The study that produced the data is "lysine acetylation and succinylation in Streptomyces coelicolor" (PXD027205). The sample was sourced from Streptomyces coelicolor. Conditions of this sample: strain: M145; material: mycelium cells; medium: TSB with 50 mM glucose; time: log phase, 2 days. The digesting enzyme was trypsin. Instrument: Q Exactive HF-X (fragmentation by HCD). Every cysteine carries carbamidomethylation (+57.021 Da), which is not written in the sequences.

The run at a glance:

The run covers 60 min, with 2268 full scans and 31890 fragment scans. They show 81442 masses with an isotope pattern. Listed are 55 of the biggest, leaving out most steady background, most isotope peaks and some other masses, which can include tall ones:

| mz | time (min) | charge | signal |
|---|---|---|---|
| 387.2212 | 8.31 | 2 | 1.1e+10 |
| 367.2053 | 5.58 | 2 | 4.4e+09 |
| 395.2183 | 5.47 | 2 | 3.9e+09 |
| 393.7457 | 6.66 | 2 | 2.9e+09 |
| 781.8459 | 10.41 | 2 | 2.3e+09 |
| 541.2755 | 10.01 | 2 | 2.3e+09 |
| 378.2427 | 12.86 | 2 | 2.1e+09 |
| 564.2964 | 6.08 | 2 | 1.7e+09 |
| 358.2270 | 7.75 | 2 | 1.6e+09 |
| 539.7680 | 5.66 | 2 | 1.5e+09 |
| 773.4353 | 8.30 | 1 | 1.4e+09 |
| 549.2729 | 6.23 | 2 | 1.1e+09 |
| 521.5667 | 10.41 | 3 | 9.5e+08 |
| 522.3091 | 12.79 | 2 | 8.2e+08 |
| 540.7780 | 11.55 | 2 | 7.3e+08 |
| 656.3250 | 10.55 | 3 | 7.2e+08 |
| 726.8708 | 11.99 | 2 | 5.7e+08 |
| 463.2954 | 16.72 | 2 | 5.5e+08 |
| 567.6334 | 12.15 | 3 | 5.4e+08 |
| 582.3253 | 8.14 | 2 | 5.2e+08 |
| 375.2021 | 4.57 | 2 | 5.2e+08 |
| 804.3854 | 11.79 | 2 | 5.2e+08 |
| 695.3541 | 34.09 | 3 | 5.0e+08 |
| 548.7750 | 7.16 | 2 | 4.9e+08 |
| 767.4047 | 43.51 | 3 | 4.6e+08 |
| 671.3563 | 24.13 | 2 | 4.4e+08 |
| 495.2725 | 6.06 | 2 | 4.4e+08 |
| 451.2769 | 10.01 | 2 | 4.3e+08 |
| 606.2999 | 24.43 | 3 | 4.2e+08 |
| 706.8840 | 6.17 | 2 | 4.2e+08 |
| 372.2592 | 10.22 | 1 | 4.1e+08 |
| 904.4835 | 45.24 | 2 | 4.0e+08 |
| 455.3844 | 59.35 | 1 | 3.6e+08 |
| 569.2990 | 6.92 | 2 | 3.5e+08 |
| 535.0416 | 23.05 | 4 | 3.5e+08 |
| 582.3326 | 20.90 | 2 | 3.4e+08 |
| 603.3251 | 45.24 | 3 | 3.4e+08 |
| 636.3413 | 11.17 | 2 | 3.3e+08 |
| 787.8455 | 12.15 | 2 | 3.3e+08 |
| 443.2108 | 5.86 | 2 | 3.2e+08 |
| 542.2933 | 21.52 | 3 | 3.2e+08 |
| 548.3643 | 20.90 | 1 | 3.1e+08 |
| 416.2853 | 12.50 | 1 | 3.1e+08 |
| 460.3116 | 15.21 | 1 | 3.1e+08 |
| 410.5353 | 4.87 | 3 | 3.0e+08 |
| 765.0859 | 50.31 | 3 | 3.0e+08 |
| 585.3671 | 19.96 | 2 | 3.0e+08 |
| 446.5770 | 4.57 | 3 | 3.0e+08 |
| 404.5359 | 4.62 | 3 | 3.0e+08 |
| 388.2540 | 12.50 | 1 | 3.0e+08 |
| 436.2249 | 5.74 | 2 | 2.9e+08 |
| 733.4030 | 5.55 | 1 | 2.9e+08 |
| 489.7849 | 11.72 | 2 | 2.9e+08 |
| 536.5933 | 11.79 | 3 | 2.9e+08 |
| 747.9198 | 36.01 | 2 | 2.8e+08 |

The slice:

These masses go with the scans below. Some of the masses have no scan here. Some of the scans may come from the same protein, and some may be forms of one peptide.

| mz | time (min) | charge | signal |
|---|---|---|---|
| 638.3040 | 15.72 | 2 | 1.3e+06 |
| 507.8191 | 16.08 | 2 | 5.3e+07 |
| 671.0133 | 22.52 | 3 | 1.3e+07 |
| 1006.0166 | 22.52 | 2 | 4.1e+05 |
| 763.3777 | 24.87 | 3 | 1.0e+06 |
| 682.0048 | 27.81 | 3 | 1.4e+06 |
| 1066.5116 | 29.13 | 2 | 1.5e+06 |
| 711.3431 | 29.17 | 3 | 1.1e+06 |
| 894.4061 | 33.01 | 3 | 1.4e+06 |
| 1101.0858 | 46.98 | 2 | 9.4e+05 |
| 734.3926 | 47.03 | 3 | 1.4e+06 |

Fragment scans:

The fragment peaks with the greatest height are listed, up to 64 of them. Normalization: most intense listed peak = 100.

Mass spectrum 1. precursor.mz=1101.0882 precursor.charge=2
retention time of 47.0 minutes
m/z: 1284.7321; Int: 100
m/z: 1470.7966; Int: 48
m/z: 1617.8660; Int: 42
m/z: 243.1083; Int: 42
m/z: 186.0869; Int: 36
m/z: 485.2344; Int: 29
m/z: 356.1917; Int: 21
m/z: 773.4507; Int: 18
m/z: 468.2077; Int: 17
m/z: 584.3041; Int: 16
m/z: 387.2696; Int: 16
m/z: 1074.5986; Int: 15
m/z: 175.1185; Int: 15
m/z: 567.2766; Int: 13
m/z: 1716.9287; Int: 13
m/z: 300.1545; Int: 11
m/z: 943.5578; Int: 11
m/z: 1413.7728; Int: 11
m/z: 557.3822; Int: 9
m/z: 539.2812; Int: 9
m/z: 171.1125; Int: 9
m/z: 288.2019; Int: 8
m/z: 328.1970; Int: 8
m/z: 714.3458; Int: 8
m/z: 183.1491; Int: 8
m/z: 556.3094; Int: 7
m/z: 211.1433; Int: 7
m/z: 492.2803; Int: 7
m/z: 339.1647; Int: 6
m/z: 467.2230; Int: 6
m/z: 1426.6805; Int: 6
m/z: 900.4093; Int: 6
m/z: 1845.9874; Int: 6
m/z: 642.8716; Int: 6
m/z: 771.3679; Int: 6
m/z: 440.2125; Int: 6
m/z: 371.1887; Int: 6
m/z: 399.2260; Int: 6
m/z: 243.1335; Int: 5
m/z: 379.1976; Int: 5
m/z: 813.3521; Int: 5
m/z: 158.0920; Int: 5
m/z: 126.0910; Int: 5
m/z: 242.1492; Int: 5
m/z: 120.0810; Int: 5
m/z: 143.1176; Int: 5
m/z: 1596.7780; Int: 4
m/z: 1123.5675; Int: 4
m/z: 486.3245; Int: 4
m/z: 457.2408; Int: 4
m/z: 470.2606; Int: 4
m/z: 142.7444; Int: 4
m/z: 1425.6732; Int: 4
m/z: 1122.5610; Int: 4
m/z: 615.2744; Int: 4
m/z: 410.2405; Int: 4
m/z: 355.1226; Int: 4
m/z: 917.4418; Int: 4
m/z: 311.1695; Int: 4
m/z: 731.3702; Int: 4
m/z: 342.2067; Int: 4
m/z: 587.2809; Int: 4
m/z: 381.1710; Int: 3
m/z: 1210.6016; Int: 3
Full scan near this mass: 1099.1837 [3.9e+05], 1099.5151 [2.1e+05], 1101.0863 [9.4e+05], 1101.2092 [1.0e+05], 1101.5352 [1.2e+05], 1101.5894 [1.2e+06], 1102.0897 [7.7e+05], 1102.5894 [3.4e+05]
Best hit: NAGLEVFGEPIMK[Acetyl]SEAVVIR - 0.99
Fragment assignments: 120.0810 is imm(F), 126.0910 is imm(K(ac)-NH3), 143.1176 is imm(K(ac)), 158.0920 is a2, 171.1125 is int GL, 175.1185 is y1, 183.1491 is int PI-CO, 186.0869 is b2, 211.1433 is int PI, 242.1492 is int AGL, 243.1083 is b3, 243.1335 is int LE, 288.2019 is y2, 300.1545 is int GLE, 328.1970 is a4, 339.1647 is b4-NH3, 356.1917 is b4, 371.1887 is int AGLE, 387.2696 is y3, 399.2260 is int GLEV, 457.2408 is a5, 467.2230 is b5-H2O, 468.2077 is b5-NH3, 485.2344 is b5, 556.3094 is a6, 557.3822 is y5, 567.2766 is b6-NH3, 584.3041 is b6, 642.8716 is y11^2+, 714.3458 is b7-NH3, 731.3702 is b7, 771.3679 is b8-NH3, 773.4507 is y7, 900.4093 is b9-NH3, 917.4418 is b9, 943.5578 is y8, 1074.5986 is y9, 1284.7321 is y11, 1413.7728 is y12, 1470.7966 is y13, 1617.8660 is y14, 1716.9287 is y15, 1845.9874 is y16

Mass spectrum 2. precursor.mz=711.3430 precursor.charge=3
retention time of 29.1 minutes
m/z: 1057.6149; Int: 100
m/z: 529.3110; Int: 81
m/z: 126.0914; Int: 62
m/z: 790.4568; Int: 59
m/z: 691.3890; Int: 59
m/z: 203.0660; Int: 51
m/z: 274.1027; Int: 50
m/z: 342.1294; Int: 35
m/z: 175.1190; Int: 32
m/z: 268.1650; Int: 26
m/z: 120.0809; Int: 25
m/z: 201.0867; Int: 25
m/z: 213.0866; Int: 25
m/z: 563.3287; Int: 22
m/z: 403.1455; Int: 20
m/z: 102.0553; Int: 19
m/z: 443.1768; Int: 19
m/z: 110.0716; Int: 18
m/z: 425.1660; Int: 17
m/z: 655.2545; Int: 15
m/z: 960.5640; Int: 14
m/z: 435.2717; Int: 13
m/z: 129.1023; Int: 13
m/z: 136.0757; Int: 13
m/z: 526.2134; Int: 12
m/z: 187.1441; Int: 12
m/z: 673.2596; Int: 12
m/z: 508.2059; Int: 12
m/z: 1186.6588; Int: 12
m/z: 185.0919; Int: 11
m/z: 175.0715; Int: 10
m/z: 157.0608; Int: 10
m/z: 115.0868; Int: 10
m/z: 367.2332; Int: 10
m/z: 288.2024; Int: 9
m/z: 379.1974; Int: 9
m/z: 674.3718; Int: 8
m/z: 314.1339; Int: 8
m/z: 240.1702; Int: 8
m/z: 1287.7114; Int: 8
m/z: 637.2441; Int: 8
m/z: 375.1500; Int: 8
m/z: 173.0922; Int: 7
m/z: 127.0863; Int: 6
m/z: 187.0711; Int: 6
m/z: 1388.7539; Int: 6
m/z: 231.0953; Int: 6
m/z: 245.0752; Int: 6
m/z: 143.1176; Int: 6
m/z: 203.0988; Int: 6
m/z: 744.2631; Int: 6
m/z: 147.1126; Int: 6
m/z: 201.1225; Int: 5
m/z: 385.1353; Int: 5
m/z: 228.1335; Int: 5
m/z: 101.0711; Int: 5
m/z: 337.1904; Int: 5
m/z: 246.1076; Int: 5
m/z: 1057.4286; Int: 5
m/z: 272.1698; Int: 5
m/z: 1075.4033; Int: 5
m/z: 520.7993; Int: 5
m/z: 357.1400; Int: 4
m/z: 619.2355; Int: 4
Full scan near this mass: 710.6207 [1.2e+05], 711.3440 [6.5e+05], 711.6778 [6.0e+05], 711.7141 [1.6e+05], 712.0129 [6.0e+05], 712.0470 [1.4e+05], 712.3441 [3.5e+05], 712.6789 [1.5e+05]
Best hit: SDAEPDETTEPK[Acetyl]VQQFLR - 0.99
Fragment assignments: 101.0711 is imm(Q), 102.0553 is imm(E), 120.0809 is imm(F), 126.0914 is imm(K(ac)-NH3), 143.1176 is imm(K(ac)), 173.0922 is int AE-CO, 175.0715 is a2, 175.1190 is y1, 185.0919 is int PD-CO, 187.0711 is int DA, 201.0867 is int AE, 203.0660 is b2, 213.0866 is int PD, 228.1335 is int VQ, 231.0953 is int ET, 240.1702 is int PK[Acetyl]-CO, 245.0752 is int DE, 246.1076 is a3, 268.1650 is int PK[Acetyl], 274.1027 is b3, 288.2024 is y2, 342.1294 is int EPD, 367.2332 is int PK[Acetyl]V, 375.1500 is a4, 385.1353 is b4-H2O, 403.1455 is b4, 435.2717 is y3, 443.1768 is int PDET, 520.7993 is y8-NH3^2+, 529.3110 is y8^2+, 563.3287 is y4, 691.3890 is y5, 744.2631 is b7, 790.4568 is y6, 960.5640 is y7, 1057.6149 is y8, 1075.4033 is b10, 1186.6588 is y9, 1287.7114 is y10, 1388.7539 is y11

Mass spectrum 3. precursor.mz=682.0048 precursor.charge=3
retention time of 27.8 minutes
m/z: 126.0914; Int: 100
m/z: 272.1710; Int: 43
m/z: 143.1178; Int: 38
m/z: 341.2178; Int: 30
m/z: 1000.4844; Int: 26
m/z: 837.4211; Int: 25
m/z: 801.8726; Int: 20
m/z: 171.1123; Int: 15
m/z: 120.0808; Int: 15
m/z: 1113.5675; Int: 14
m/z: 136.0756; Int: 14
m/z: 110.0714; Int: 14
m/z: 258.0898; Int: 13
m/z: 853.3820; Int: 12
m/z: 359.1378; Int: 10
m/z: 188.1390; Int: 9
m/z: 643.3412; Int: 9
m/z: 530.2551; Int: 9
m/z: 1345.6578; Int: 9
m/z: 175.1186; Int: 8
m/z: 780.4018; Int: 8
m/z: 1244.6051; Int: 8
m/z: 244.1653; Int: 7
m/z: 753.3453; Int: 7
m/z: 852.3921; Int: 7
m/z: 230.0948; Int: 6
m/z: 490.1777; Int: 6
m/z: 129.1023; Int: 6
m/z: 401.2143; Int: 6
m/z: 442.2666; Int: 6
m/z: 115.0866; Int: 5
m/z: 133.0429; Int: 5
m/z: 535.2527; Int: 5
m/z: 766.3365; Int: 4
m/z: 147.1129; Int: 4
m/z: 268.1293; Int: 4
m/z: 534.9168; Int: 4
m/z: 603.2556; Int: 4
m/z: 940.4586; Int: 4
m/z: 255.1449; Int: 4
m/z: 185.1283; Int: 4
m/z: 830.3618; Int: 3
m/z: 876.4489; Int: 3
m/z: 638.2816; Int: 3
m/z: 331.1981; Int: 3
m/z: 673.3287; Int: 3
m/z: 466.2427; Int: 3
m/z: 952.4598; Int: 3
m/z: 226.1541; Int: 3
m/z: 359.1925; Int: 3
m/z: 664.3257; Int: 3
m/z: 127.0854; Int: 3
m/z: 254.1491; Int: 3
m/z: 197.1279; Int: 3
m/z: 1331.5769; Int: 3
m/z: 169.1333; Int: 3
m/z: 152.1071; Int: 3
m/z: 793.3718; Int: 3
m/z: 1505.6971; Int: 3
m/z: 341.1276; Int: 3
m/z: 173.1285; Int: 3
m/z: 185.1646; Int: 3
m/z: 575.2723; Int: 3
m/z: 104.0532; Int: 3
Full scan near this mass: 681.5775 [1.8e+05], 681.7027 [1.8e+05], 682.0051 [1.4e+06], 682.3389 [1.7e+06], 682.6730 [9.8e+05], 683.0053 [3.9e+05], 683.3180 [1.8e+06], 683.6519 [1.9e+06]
Best hit: GLK[Acetyl]TPCTMLYGHIEEPR - 0.99
Fragment assignments: 104.0532 is imm(M), 110.0714 is imm(H), 126.0914 is imm(K(ac)-NH3), 133.0429 is imm(C(cam)), 136.0756 is imm(Y), 143.1178 is a2, 171.1123 is b2, 175.1186 is y1, 230.0948 is int PC-CO, 255.1449 is y2-NH3, 258.0898 is int PC, 272.1710 is y2, 341.1276 is int TPC-H2O, 341.2178 is b3, 359.1378 is int TPC, 401.2143 is y3, 442.2666 is b4, 490.1777 is int PCTM, 530.2551 is y4, 643.3412 is y5, 664.3257 is y11-H2O^2+, 673.3287 is y11^2+, 753.3453 is y12^2+, 780.4018 is y6, 801.8726 is y13^2+, 837.4211 is y7, 852.3921 is y14^2+, 1000.4844 is y8, 1113.5675 is y9, 1244.6051 is y10, 1345.6578 is y11, 1505.6971 is y12

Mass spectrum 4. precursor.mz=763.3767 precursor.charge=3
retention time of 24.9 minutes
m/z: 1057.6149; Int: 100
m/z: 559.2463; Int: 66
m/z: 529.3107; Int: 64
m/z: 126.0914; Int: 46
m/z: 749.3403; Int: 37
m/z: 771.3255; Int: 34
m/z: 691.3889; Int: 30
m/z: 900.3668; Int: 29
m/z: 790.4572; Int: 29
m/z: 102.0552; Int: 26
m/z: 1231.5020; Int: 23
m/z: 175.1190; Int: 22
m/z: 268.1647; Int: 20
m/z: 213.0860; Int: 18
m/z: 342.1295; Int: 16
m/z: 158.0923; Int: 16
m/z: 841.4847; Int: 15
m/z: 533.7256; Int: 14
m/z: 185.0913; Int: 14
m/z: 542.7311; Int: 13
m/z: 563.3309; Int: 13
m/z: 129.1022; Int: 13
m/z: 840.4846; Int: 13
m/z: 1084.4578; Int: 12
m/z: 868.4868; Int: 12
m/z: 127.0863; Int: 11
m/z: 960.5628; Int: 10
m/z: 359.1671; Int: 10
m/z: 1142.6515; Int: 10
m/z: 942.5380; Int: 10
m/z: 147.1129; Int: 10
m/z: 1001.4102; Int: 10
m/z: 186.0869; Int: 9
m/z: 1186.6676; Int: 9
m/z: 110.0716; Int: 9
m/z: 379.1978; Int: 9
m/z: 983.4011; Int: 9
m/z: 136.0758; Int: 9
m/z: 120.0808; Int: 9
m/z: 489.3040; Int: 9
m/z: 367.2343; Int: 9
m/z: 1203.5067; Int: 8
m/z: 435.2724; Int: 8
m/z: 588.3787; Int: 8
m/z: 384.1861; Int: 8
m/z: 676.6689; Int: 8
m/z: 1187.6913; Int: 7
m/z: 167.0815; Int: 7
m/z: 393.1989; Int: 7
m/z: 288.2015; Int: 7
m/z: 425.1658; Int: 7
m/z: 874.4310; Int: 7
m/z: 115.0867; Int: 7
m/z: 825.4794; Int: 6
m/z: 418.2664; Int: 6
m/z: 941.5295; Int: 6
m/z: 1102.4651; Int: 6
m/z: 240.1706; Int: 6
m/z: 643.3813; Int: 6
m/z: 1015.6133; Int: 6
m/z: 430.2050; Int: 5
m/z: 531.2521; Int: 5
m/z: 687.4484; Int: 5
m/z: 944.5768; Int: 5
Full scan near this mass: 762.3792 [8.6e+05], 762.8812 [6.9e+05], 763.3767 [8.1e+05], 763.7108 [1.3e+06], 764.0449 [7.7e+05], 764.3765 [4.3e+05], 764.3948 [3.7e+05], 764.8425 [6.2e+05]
Compared with scan 2, this peptide measures about 156.10 Da heavier. Recurring here: that scan's y3, y4, y5, y6, y7, y8, y8^2+ and y9. Shifted by that mass: scan 2's b2 to 359.1671 (b3 here), b3 to 430.2050 (b4 here), b4 to 559.2463 (b5 here), b7 to 900.3668 (b8 here), b10 to 1231.5020 (b11 here).
Best hit: RSDAEPDETTEPK[Acetyl]VQQFLR - 0.99
Fragment assignments: 102.0552 is imm(E), 120.0808 is imm(F), 126.0914 is imm(K(ac)-NH3), 158.0923 is y1-NH3, 175.1190 is y1, 185.0913 is int PD-CO, 213.0860 is int PD, 240.1706 is int PK[Acetyl]-CO, 268.1647 is int PK[Acetyl], 288.2015 is y2, 342.1295 is int EPD, 359.1671 is b3, 367.2343 is int PK[Acetyl]V, 430.2050 is b4, 435.2724 is y3, 529.3107 is y8^2+, 531.2521 is a5, 542.7311 is b10-H2O^2+, 559.2463 is b5, 563.3309 is y4, 691.3889 is y5, 771.3255 is b7, 790.4572 is y6, 900.3668 is b8, 960.5628 is y7, 983.4011 is b9-H2O, 1001.4102 is b9, 1057.6149 is y8, 1084.4578 is b10-H2O, 1102.4651 is b10, 1186.6676 is y9, 1203.5067 is a11, 1231.5020 is b11

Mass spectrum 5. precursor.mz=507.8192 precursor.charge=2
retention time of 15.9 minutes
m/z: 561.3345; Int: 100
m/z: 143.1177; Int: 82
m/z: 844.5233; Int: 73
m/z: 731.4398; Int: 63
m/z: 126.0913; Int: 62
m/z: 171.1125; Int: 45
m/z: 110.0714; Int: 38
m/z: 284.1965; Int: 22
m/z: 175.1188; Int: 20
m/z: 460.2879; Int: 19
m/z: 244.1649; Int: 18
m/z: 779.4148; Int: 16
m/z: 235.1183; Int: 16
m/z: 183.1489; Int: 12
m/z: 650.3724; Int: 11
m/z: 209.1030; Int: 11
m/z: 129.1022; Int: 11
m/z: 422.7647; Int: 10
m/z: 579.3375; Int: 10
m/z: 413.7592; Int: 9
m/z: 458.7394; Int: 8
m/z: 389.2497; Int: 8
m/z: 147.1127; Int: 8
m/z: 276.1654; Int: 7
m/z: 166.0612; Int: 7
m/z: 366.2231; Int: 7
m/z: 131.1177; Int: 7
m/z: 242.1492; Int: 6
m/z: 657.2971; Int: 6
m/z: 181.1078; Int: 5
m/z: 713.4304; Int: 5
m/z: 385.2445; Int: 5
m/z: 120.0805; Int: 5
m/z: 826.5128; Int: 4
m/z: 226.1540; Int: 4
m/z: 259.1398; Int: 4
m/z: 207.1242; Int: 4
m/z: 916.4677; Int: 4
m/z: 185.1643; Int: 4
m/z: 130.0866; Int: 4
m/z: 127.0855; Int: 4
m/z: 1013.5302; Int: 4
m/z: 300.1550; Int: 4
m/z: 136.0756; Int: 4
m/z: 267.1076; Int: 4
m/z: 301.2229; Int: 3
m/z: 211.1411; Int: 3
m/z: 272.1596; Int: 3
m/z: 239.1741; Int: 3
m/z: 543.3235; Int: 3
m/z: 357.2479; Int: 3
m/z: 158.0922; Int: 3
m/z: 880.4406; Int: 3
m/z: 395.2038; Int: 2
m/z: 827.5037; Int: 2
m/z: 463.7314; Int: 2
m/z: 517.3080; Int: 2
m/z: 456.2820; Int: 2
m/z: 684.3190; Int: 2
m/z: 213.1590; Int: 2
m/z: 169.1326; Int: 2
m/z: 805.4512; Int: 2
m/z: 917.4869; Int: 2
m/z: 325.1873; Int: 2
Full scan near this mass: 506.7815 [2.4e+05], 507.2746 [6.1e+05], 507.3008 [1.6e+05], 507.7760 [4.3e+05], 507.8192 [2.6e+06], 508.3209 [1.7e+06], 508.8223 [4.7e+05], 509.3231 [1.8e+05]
Best hit: AVLK[Acetyl]TALTR - 0.99
Fragment assignments: 126.0913 is imm(K(ac)-NH3), 143.1177 is a2, 158.0922 is y1-NH3, 171.1125 is b2, 175.1188 is y1, 185.1643 is int VL-CO, 213.1590 is int VL, 244.1649 is int K[Acetyl]T-CO, 259.1398 is y2-NH3, 272.1596 is int K[Acetyl]T, 276.1654 is y2, 284.1965 is b3, 366.2231 is y6^2+, 385.2445 is int LK[Acetyl]T, 389.2497 is y3, 413.7592 is y7-H2O^2+, 422.7647 is y7^2+, 456.2820 is int LK[Acetyl]TA, 460.2879 is y4, 543.3235 is y5-H2O, 561.3345 is y5, 713.4304 is y6-H2O, 731.4398 is y6, 826.5128 is y7-H2O, 827.5037 is y7-NH3, 844.5233 is y7

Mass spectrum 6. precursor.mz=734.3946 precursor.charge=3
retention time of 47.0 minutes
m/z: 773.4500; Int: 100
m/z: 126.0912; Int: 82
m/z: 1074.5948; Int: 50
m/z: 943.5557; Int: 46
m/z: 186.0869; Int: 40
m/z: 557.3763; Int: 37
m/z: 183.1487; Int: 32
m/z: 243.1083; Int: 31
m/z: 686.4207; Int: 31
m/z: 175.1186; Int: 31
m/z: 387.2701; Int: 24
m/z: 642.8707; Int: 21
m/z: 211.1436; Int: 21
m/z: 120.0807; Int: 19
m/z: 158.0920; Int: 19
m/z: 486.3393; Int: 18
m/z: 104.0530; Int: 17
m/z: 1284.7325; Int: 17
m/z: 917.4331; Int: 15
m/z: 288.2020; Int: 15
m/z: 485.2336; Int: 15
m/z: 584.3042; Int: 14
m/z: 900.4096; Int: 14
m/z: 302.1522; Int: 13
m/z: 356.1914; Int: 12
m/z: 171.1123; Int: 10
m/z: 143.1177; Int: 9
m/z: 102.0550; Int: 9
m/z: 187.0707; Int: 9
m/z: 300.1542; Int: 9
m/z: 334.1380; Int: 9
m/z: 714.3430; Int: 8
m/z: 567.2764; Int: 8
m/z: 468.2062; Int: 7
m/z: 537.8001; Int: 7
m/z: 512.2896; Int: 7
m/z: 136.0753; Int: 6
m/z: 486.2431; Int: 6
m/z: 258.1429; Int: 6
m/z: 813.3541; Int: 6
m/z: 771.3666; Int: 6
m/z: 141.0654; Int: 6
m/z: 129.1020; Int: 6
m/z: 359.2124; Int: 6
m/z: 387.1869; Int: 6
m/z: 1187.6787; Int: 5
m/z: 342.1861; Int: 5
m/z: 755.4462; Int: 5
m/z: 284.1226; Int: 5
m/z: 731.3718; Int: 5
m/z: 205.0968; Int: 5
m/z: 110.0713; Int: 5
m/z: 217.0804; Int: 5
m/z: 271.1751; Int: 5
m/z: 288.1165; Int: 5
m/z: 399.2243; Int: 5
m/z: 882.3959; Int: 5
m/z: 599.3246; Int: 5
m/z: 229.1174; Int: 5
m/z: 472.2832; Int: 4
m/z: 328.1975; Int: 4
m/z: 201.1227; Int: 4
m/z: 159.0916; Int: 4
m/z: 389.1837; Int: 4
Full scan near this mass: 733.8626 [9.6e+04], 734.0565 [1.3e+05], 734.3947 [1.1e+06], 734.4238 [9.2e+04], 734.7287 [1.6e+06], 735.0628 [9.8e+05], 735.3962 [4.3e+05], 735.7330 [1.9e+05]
Same neutral mass as scan 1, at another charge and at about the same time. The peaks in common include that scan's y2, y3, y5, y7, y8, y9, y11 and y11^2+.
Best hit: NAGLEVFGEPIMK[Acetyl]SEAVVIR - 0.99
Fragment assignments: 102.0550 is imm(E), 104.0530 is imm(M), 120.0807 is imm(F), 126.0912 is imm(K(ac)-NH3), 143.1177 is imm(K(ac)), 158.0920 is a2, 171.1123 is int GL, 175.1186 is y1, 183.1487 is int PI-CO, 186.0869 is b2, 187.0707 is int GE, 201.1227 is int EV-CO, 205.0968 is int FG, 211.1436 is int PI, 217.0804 is int SE, 229.1174 is int EV, 243.1083 is b3, 258.1429 is int K[Acetyl]S, 271.1751 is y2-NH3, 284.1226 is int GEP, 288.1165 is int SEA, 288.2020 is y2, 300.1542 is int GLE, 302.1522 is int MK[Acetyl], 328.1975 is a4, 334.1380 is int FGE, 342.1861 is int PIM, 356.1914 is b4, 387.1869 is int K[Acetyl]SE, 387.2701 is y3, 389.1837 is int MK[Acetyl]S, 399.2243 is int GLEV, 468.2062 is b5-NH3, 472.2832 is y8^2+, 485.2336 is b5, 486.3393 is y4, 512.2896 is int PIMK[Acetyl], 537.8001 is y9^2+, 557.3763 is y5, 567.2764 is b6-NH3, 584.3042 is b6, 599.3246 is int PIMK[Acetyl]S, 642.8707 is y11^2+, 686.4207 is y6, 714.3430 is b7-NH3, 731.3718 is b7, 755.4462 is y7-H2O, 771.3666 is b8-NH3, 773.4500 is y7, 900.4096 is b9-NH3, 917.4331 is b9, 943.5557 is y8, 1074.5948 is y9, 1187.6787 is y10, 1284.7325 is y11

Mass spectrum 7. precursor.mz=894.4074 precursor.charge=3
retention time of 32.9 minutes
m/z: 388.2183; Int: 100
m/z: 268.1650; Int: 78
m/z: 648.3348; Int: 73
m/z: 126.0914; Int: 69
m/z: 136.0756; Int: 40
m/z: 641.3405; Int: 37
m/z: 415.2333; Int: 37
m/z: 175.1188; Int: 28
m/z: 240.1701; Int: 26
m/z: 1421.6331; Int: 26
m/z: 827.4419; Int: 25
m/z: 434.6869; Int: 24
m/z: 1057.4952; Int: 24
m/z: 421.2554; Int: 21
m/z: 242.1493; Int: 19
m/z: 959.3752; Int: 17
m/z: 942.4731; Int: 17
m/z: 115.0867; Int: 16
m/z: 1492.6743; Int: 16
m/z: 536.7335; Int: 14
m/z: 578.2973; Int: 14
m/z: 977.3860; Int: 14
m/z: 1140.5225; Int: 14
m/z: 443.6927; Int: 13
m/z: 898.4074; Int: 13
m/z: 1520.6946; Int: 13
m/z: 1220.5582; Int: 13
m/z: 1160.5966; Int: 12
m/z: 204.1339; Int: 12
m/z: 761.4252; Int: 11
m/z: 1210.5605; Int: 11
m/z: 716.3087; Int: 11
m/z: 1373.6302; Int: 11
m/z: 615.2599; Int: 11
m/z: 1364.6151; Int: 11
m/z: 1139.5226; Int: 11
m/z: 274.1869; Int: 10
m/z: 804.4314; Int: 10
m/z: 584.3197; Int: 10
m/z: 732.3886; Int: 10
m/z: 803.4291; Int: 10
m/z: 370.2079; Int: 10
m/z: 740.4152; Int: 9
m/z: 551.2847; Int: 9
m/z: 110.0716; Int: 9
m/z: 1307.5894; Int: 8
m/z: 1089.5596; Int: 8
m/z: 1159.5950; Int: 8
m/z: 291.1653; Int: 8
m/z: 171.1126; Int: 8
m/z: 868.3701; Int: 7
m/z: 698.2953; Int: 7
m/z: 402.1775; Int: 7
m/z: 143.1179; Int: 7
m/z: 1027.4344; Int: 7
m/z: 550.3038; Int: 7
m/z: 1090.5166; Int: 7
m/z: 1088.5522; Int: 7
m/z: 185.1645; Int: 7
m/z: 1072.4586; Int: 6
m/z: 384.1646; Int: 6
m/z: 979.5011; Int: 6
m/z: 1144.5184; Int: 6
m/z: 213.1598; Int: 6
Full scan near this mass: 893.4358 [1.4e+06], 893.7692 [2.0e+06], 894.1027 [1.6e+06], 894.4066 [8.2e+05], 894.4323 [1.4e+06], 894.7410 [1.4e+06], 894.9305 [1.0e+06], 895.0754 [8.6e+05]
Best hit: AK[Acetyl]EDETCTIVAGGSYDDSVGYFVR - 0.99
Fragment assignments: 126.0914 is imm(K(ac)-NH3), 136.0756 is imm(Y), 143.1179 is imm(K(ac)), 175.1188 is y1, 242.1493 is b2, 274.1869 is y2, 421.2554 is y3, 536.7335 is b9-H2O^2+, 584.3197 is y4, 615.2599 is b5, 641.3405 is y5, 698.2953 is b6-H2O, 716.3087 is b6, 740.4152 is y6, 827.4419 is y7, 942.4731 is y8, 959.3752 is b8-H2O, 977.3860 is b8, 1057.4952 is y9, 1072.4586 is b9-H2O, 1220.5582 is y10, 1307.5894 is y11, 1364.6151 is y12, 1421.6331 is y13, 1492.6743 is y14

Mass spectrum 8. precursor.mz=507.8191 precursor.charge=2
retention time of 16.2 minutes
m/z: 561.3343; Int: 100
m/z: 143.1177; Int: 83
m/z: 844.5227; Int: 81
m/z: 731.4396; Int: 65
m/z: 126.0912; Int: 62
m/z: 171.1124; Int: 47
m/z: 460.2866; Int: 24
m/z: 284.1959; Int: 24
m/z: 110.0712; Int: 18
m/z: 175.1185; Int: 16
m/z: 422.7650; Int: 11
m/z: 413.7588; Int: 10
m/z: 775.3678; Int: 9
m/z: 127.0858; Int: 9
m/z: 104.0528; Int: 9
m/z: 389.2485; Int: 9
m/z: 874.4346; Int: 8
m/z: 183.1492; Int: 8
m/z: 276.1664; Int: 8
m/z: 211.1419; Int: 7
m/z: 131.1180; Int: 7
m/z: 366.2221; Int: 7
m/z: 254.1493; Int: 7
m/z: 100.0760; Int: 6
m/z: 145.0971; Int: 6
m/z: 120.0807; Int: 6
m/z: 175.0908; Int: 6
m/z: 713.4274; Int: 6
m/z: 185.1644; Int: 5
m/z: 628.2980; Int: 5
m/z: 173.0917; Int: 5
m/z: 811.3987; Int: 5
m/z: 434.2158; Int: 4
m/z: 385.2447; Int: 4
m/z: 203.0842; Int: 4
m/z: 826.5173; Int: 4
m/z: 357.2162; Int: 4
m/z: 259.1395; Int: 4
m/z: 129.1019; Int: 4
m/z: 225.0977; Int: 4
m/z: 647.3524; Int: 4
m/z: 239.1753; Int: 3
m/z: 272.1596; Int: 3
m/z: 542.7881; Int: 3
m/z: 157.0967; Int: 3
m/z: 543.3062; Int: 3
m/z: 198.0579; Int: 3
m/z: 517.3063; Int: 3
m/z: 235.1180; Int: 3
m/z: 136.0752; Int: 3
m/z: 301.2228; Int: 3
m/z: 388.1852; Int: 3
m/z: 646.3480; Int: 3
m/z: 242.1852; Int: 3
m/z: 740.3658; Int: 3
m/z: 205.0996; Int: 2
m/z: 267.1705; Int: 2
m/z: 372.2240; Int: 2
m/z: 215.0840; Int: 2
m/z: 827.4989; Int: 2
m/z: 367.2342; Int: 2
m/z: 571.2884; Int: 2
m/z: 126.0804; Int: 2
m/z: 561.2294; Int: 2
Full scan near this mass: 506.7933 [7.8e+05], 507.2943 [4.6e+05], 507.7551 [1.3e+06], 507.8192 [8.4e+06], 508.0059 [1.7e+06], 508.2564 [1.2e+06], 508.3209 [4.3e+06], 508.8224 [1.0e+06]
The same precursor as scan 5 and at about the same time. Recurring here: that scan's y2, y3, y4, y5, y6, y6^2+, y7 and y7^2+.
Best hit: AVLK[Acetyl]TALTR - 0.99
Fragment assignments: 126.0912 is imm(K(ac)-NH3), 143.1177 is a2, 145.0971 is int TA-CO, 171.1124 is b2, 173.0917 is int TA, 175.1185 is y1, 254.1493 is int K[Acetyl]T-H2O, 259.1395 is y2-NH3, 272.1596 is int K[Acetyl]T, 276.1664 is y2, 284.1959 is b3, 357.2162 is y6-H2O^2+, 366.2221 is y6^2+, 367.2342 is int LK[Acetyl]T-H2O, 372.2240 is y3-NH3, 385.2447 is int LK[Acetyl]T, 389.2485 is y3, 413.7588 is y7-H2O^2+, 422.7650 is y7^2+, 460.2866 is y4, 561.3343 is y5, 713.4274 is y6-H2O, 731.4396 is y6, 826.5173 is y7-H2O, 827.4989 is y7-NH3, 844.5227 is y7

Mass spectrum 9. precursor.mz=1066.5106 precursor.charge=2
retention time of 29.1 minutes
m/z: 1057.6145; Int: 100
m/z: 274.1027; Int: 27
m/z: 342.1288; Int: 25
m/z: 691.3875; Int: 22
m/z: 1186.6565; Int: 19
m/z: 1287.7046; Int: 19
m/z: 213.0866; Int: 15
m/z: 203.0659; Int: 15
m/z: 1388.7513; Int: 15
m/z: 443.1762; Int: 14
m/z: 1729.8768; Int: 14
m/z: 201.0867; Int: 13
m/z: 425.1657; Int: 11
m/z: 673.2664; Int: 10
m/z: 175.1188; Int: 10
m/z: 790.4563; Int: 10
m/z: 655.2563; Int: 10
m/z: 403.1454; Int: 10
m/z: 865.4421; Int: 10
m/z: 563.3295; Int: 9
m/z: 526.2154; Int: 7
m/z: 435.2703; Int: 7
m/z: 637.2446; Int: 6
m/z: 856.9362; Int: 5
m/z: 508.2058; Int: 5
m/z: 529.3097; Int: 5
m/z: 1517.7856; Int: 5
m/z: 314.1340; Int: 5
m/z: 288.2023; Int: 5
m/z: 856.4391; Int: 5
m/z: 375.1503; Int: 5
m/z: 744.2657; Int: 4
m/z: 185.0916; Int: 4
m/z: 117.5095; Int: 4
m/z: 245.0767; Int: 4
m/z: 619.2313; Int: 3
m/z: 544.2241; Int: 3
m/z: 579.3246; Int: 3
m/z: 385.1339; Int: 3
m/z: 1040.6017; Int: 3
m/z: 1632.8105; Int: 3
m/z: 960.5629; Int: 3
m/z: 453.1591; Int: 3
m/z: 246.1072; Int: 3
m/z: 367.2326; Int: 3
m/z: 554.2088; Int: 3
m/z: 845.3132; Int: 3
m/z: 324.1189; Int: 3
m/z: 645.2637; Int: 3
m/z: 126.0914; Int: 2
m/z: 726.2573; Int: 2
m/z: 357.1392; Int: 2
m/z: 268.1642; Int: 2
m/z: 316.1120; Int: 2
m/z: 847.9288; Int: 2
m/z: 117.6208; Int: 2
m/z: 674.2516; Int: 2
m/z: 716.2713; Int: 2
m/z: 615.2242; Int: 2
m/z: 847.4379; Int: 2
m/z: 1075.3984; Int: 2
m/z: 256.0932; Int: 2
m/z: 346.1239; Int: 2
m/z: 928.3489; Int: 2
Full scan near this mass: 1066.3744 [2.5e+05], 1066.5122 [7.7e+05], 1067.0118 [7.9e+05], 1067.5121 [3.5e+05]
The same neutral mass as scan 2, at another charge and at about the same time. Shared peaks include that scan's y4, y5, y6, y7, y8, y9, y10 and y11.
Best hit: SDAEPDETTEPK[Acetyl]VQQFLR - 0.99
Fragment assignments: 126.0914 is imm(K(ac)-NH3), 175.1188 is y1, 185.0916 is int PD-CO, 201.0867 is int AE, 203.0659 is b2, 213.0866 is int PD, 245.0767 is int DE, 246.1072 is a3, 256.0932 is b3-H2O, 268.1642 is int PK[Acetyl], 274.1027 is b3, 288.2023 is y2, 316.1120 is int DAE, 324.1189 is int EPD-H2O, 342.1288 is int EPD, 346.1239 is int DET, 367.2326 is int PK[Acetyl]V, 375.1503 is a4, 385.1339 is b4-H2O, 403.1454 is b4, 435.2703 is y3, 443.1762 is int PDET, 544.2241 is int PDETT, 563.3295 is y4, 615.2242 is b6, 673.2664 is int PDETTE, 691.3875 is y5, 716.2713 is a7, 726.2573 is b7-H2O, 744.2657 is b7, 790.4563 is y6, 845.3132 is b8, 856.4391 is y14-H2O^2+, 856.9362 is y14-H2O^2+ iso1, 865.4421 is y14^2+, 928.3489 is b9-H2O, 960.5629 is y7, 1057.6145 is y8, 1075.3984 is b10, 1186.6565 is y9, 1287.7046 is y10, 1388.7513 is y11, 1517.7856 is y12, 1632.8105 is y13, 1729.8768 is y14

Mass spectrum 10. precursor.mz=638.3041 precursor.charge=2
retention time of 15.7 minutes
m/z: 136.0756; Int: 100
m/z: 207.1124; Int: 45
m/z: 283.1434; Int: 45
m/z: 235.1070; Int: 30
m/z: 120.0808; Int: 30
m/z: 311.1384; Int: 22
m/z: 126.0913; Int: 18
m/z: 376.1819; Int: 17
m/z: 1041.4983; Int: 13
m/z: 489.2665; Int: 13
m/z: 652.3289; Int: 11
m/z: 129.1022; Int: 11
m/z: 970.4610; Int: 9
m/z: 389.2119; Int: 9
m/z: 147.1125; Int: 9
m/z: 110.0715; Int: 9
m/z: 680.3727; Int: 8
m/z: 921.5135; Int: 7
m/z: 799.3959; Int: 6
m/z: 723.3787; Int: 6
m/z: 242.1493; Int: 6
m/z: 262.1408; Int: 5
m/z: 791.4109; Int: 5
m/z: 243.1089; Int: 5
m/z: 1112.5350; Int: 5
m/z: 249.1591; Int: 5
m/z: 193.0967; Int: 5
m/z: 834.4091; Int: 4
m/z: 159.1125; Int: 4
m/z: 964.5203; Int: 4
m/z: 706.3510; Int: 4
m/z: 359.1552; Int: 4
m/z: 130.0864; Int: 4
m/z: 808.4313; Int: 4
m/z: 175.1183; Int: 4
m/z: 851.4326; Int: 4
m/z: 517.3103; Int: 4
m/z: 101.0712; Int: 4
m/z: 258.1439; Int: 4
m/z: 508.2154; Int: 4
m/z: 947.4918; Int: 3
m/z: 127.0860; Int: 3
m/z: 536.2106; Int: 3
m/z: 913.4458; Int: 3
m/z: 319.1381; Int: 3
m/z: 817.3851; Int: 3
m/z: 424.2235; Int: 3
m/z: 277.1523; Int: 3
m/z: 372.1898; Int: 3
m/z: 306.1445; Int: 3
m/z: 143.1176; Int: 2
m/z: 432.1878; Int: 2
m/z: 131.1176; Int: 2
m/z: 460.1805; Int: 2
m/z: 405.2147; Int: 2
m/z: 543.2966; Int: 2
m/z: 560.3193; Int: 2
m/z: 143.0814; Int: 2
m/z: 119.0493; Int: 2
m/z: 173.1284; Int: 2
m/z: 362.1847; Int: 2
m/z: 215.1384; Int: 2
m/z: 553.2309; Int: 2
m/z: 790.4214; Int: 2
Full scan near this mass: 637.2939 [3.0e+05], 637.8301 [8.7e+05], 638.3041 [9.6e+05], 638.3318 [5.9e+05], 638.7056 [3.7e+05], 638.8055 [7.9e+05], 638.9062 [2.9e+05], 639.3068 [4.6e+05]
Best hit: YAAGNFYINDK - 0.99
Fragment assignments: 120.0808 is imm(F), 129.1022 is y1-H2O, 130.0864 is y1-NH3, 136.0756 is imm(Y), 143.0814 is int AA, 147.1125 is y1, 207.1124 is a2, 235.1070 is b2, 243.1089 is int AGN, 249.1591 is int YI-CO, 262.1408 is y2, 277.1523 is int YI, 283.1434 is int FY-CO, 306.1445 is b3, 311.1384 is int FY, 319.1381 is int GNF, 359.1552 is y3-NH3, 376.1819 is y3, 424.2235 is int FYI, 460.1805 is b5-NH3, 489.2665 is y4, 652.3289 is y5, 799.3959 is y6, 913.4458 is y7, 970.4610 is y8, 1041.4983 is y9, 1112.5350 is y10

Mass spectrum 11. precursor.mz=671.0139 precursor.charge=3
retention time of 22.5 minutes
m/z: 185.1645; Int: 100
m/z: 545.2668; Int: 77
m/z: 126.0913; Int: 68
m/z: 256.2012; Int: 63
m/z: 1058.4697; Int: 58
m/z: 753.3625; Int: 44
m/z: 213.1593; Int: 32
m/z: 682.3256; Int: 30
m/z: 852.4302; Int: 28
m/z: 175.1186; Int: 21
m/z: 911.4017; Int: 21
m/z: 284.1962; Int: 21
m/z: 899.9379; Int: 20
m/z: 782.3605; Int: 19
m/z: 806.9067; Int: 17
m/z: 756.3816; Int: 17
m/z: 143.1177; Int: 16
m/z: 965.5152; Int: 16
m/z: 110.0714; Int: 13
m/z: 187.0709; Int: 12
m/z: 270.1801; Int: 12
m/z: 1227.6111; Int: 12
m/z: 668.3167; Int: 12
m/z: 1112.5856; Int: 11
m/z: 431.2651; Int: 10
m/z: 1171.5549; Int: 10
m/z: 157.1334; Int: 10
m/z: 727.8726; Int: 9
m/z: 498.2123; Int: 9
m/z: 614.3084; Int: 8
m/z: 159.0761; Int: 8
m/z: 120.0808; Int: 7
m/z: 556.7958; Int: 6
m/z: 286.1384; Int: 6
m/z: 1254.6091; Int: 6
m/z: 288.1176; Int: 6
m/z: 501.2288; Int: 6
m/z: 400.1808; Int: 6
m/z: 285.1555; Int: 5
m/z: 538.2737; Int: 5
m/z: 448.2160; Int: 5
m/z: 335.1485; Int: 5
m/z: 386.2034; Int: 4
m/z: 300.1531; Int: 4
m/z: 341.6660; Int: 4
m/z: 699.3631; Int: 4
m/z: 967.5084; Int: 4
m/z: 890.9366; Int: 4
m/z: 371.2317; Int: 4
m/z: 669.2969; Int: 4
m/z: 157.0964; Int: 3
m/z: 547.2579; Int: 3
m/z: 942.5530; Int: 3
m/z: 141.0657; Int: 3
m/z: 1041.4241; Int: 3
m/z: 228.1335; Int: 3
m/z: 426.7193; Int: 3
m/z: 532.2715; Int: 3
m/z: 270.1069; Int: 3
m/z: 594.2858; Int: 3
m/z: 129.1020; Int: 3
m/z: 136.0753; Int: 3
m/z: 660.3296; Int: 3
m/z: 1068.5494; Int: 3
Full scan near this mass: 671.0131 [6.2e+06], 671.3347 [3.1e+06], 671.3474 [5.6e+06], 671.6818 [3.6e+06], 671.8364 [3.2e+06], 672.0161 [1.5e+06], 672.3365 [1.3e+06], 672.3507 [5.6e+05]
Best hit: LVGETGGK[Acetyl]DFLVAHPSADR - 0.99
Fragment assignments: 110.0714 is imm(H), 120.0808 is imm(F), 126.0913 is imm(K(ac)-NH3), 129.1020 is int VG-CO, 141.0657 is int TG-H2O, 143.1177 is imm(K(ac)), 157.0964 is int VG, 159.0761 is int TG, 175.1186 is y1, 185.1645 is a2, 187.0709 is int GE, 213.1593 is b2, 228.1335 is int GK[Acetyl], 270.1069 is int GET-H2O, 270.1801 is b3, 284.1962 is int LVA, 285.1555 is int GGK[Acetyl], 286.1384 is int K[Acetyl]D, 288.1176 is int GET, 341.6660 is y6^2+, 386.2034 is int TGGK[Acetyl], 400.1808 is int GGK[Acetyl]D, 426.7193 is y8^2+, 431.2651 is int FLVA, 448.2160 is y4, 545.2668 is y5, 556.7958 is y10^2+, 614.3084 is b7, 682.3256 is y6, 699.3631 is y12^2+, 727.8726 is y13^2+, 753.3625 is y7, 756.3816 is y14^2+, 806.9067 is y15^2+, 852.4302 is y8, 890.9366 is y17-H2O^2+, 899.9379 is y17^2+, 965.5152 is y9, 1112.5856 is y10, 1227.6111 is y11

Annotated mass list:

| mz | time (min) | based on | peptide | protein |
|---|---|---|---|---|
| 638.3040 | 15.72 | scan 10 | YAAGNFYINDK | L-glutamate gamma-semialdehyde dehydrogenase (Q8CJR1) |
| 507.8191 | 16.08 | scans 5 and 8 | AVLK[Acetyl]TALTR | L-glutamate gamma-semialdehyde dehydrogenase (Q8CJR1) |
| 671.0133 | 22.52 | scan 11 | LVGETGGK[Acetyl]DFLVAHPSADR | L-glutamate gamma-semialdehyde dehydrogenase (Q8CJR1) |
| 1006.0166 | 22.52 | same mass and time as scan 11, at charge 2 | LVGETGGK[Acetyl]DFLVAHPSADR | L-glutamate gamma-semialdehyde dehydrogenase (Q8CJR1) |
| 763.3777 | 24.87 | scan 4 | RSDAEPDETTEPK[Acetyl]VQQFLR | hisG |
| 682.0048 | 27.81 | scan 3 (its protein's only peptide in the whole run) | GLK[Acetyl]TPCTMLYGHIEEPR | mqnE (rests on one peptide) |
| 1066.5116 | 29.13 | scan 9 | SDAEPDETTEPK[Acetyl]VQQFLR | hisG |
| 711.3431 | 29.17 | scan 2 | SDAEPDETTEPK[Acetyl]VQQFLR | hisG |
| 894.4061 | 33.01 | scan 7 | AK[Acetyl]EDETCTIVAGGSYDDSVGYFVR | L-glutamate gamma-semialdehyde dehydrogenase (Q8CJR1) |
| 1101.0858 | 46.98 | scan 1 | NAGLEVFGEPIMK[Acetyl]SEAVVIR | hisG |
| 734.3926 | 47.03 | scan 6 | NAGLEVFGEPIMK[Acetyl]SEAVVIR | hisG |

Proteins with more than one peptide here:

- Scans 1, 2, 4, 6 and 9: 3 peptides of ATP phosphoribosyltransferase (hisG, Q8CK28). These scans cover residues 164-202 of its 285 residues.
- Scans 5, 7, 8, 10 and 11: 4 peptides of L-glutamate gamma-semialdehyde dehydrogenase (SCO5520, Q8CJR1). These scans cover residues 291-318, 387-410 and 482-492 of its 546 residues.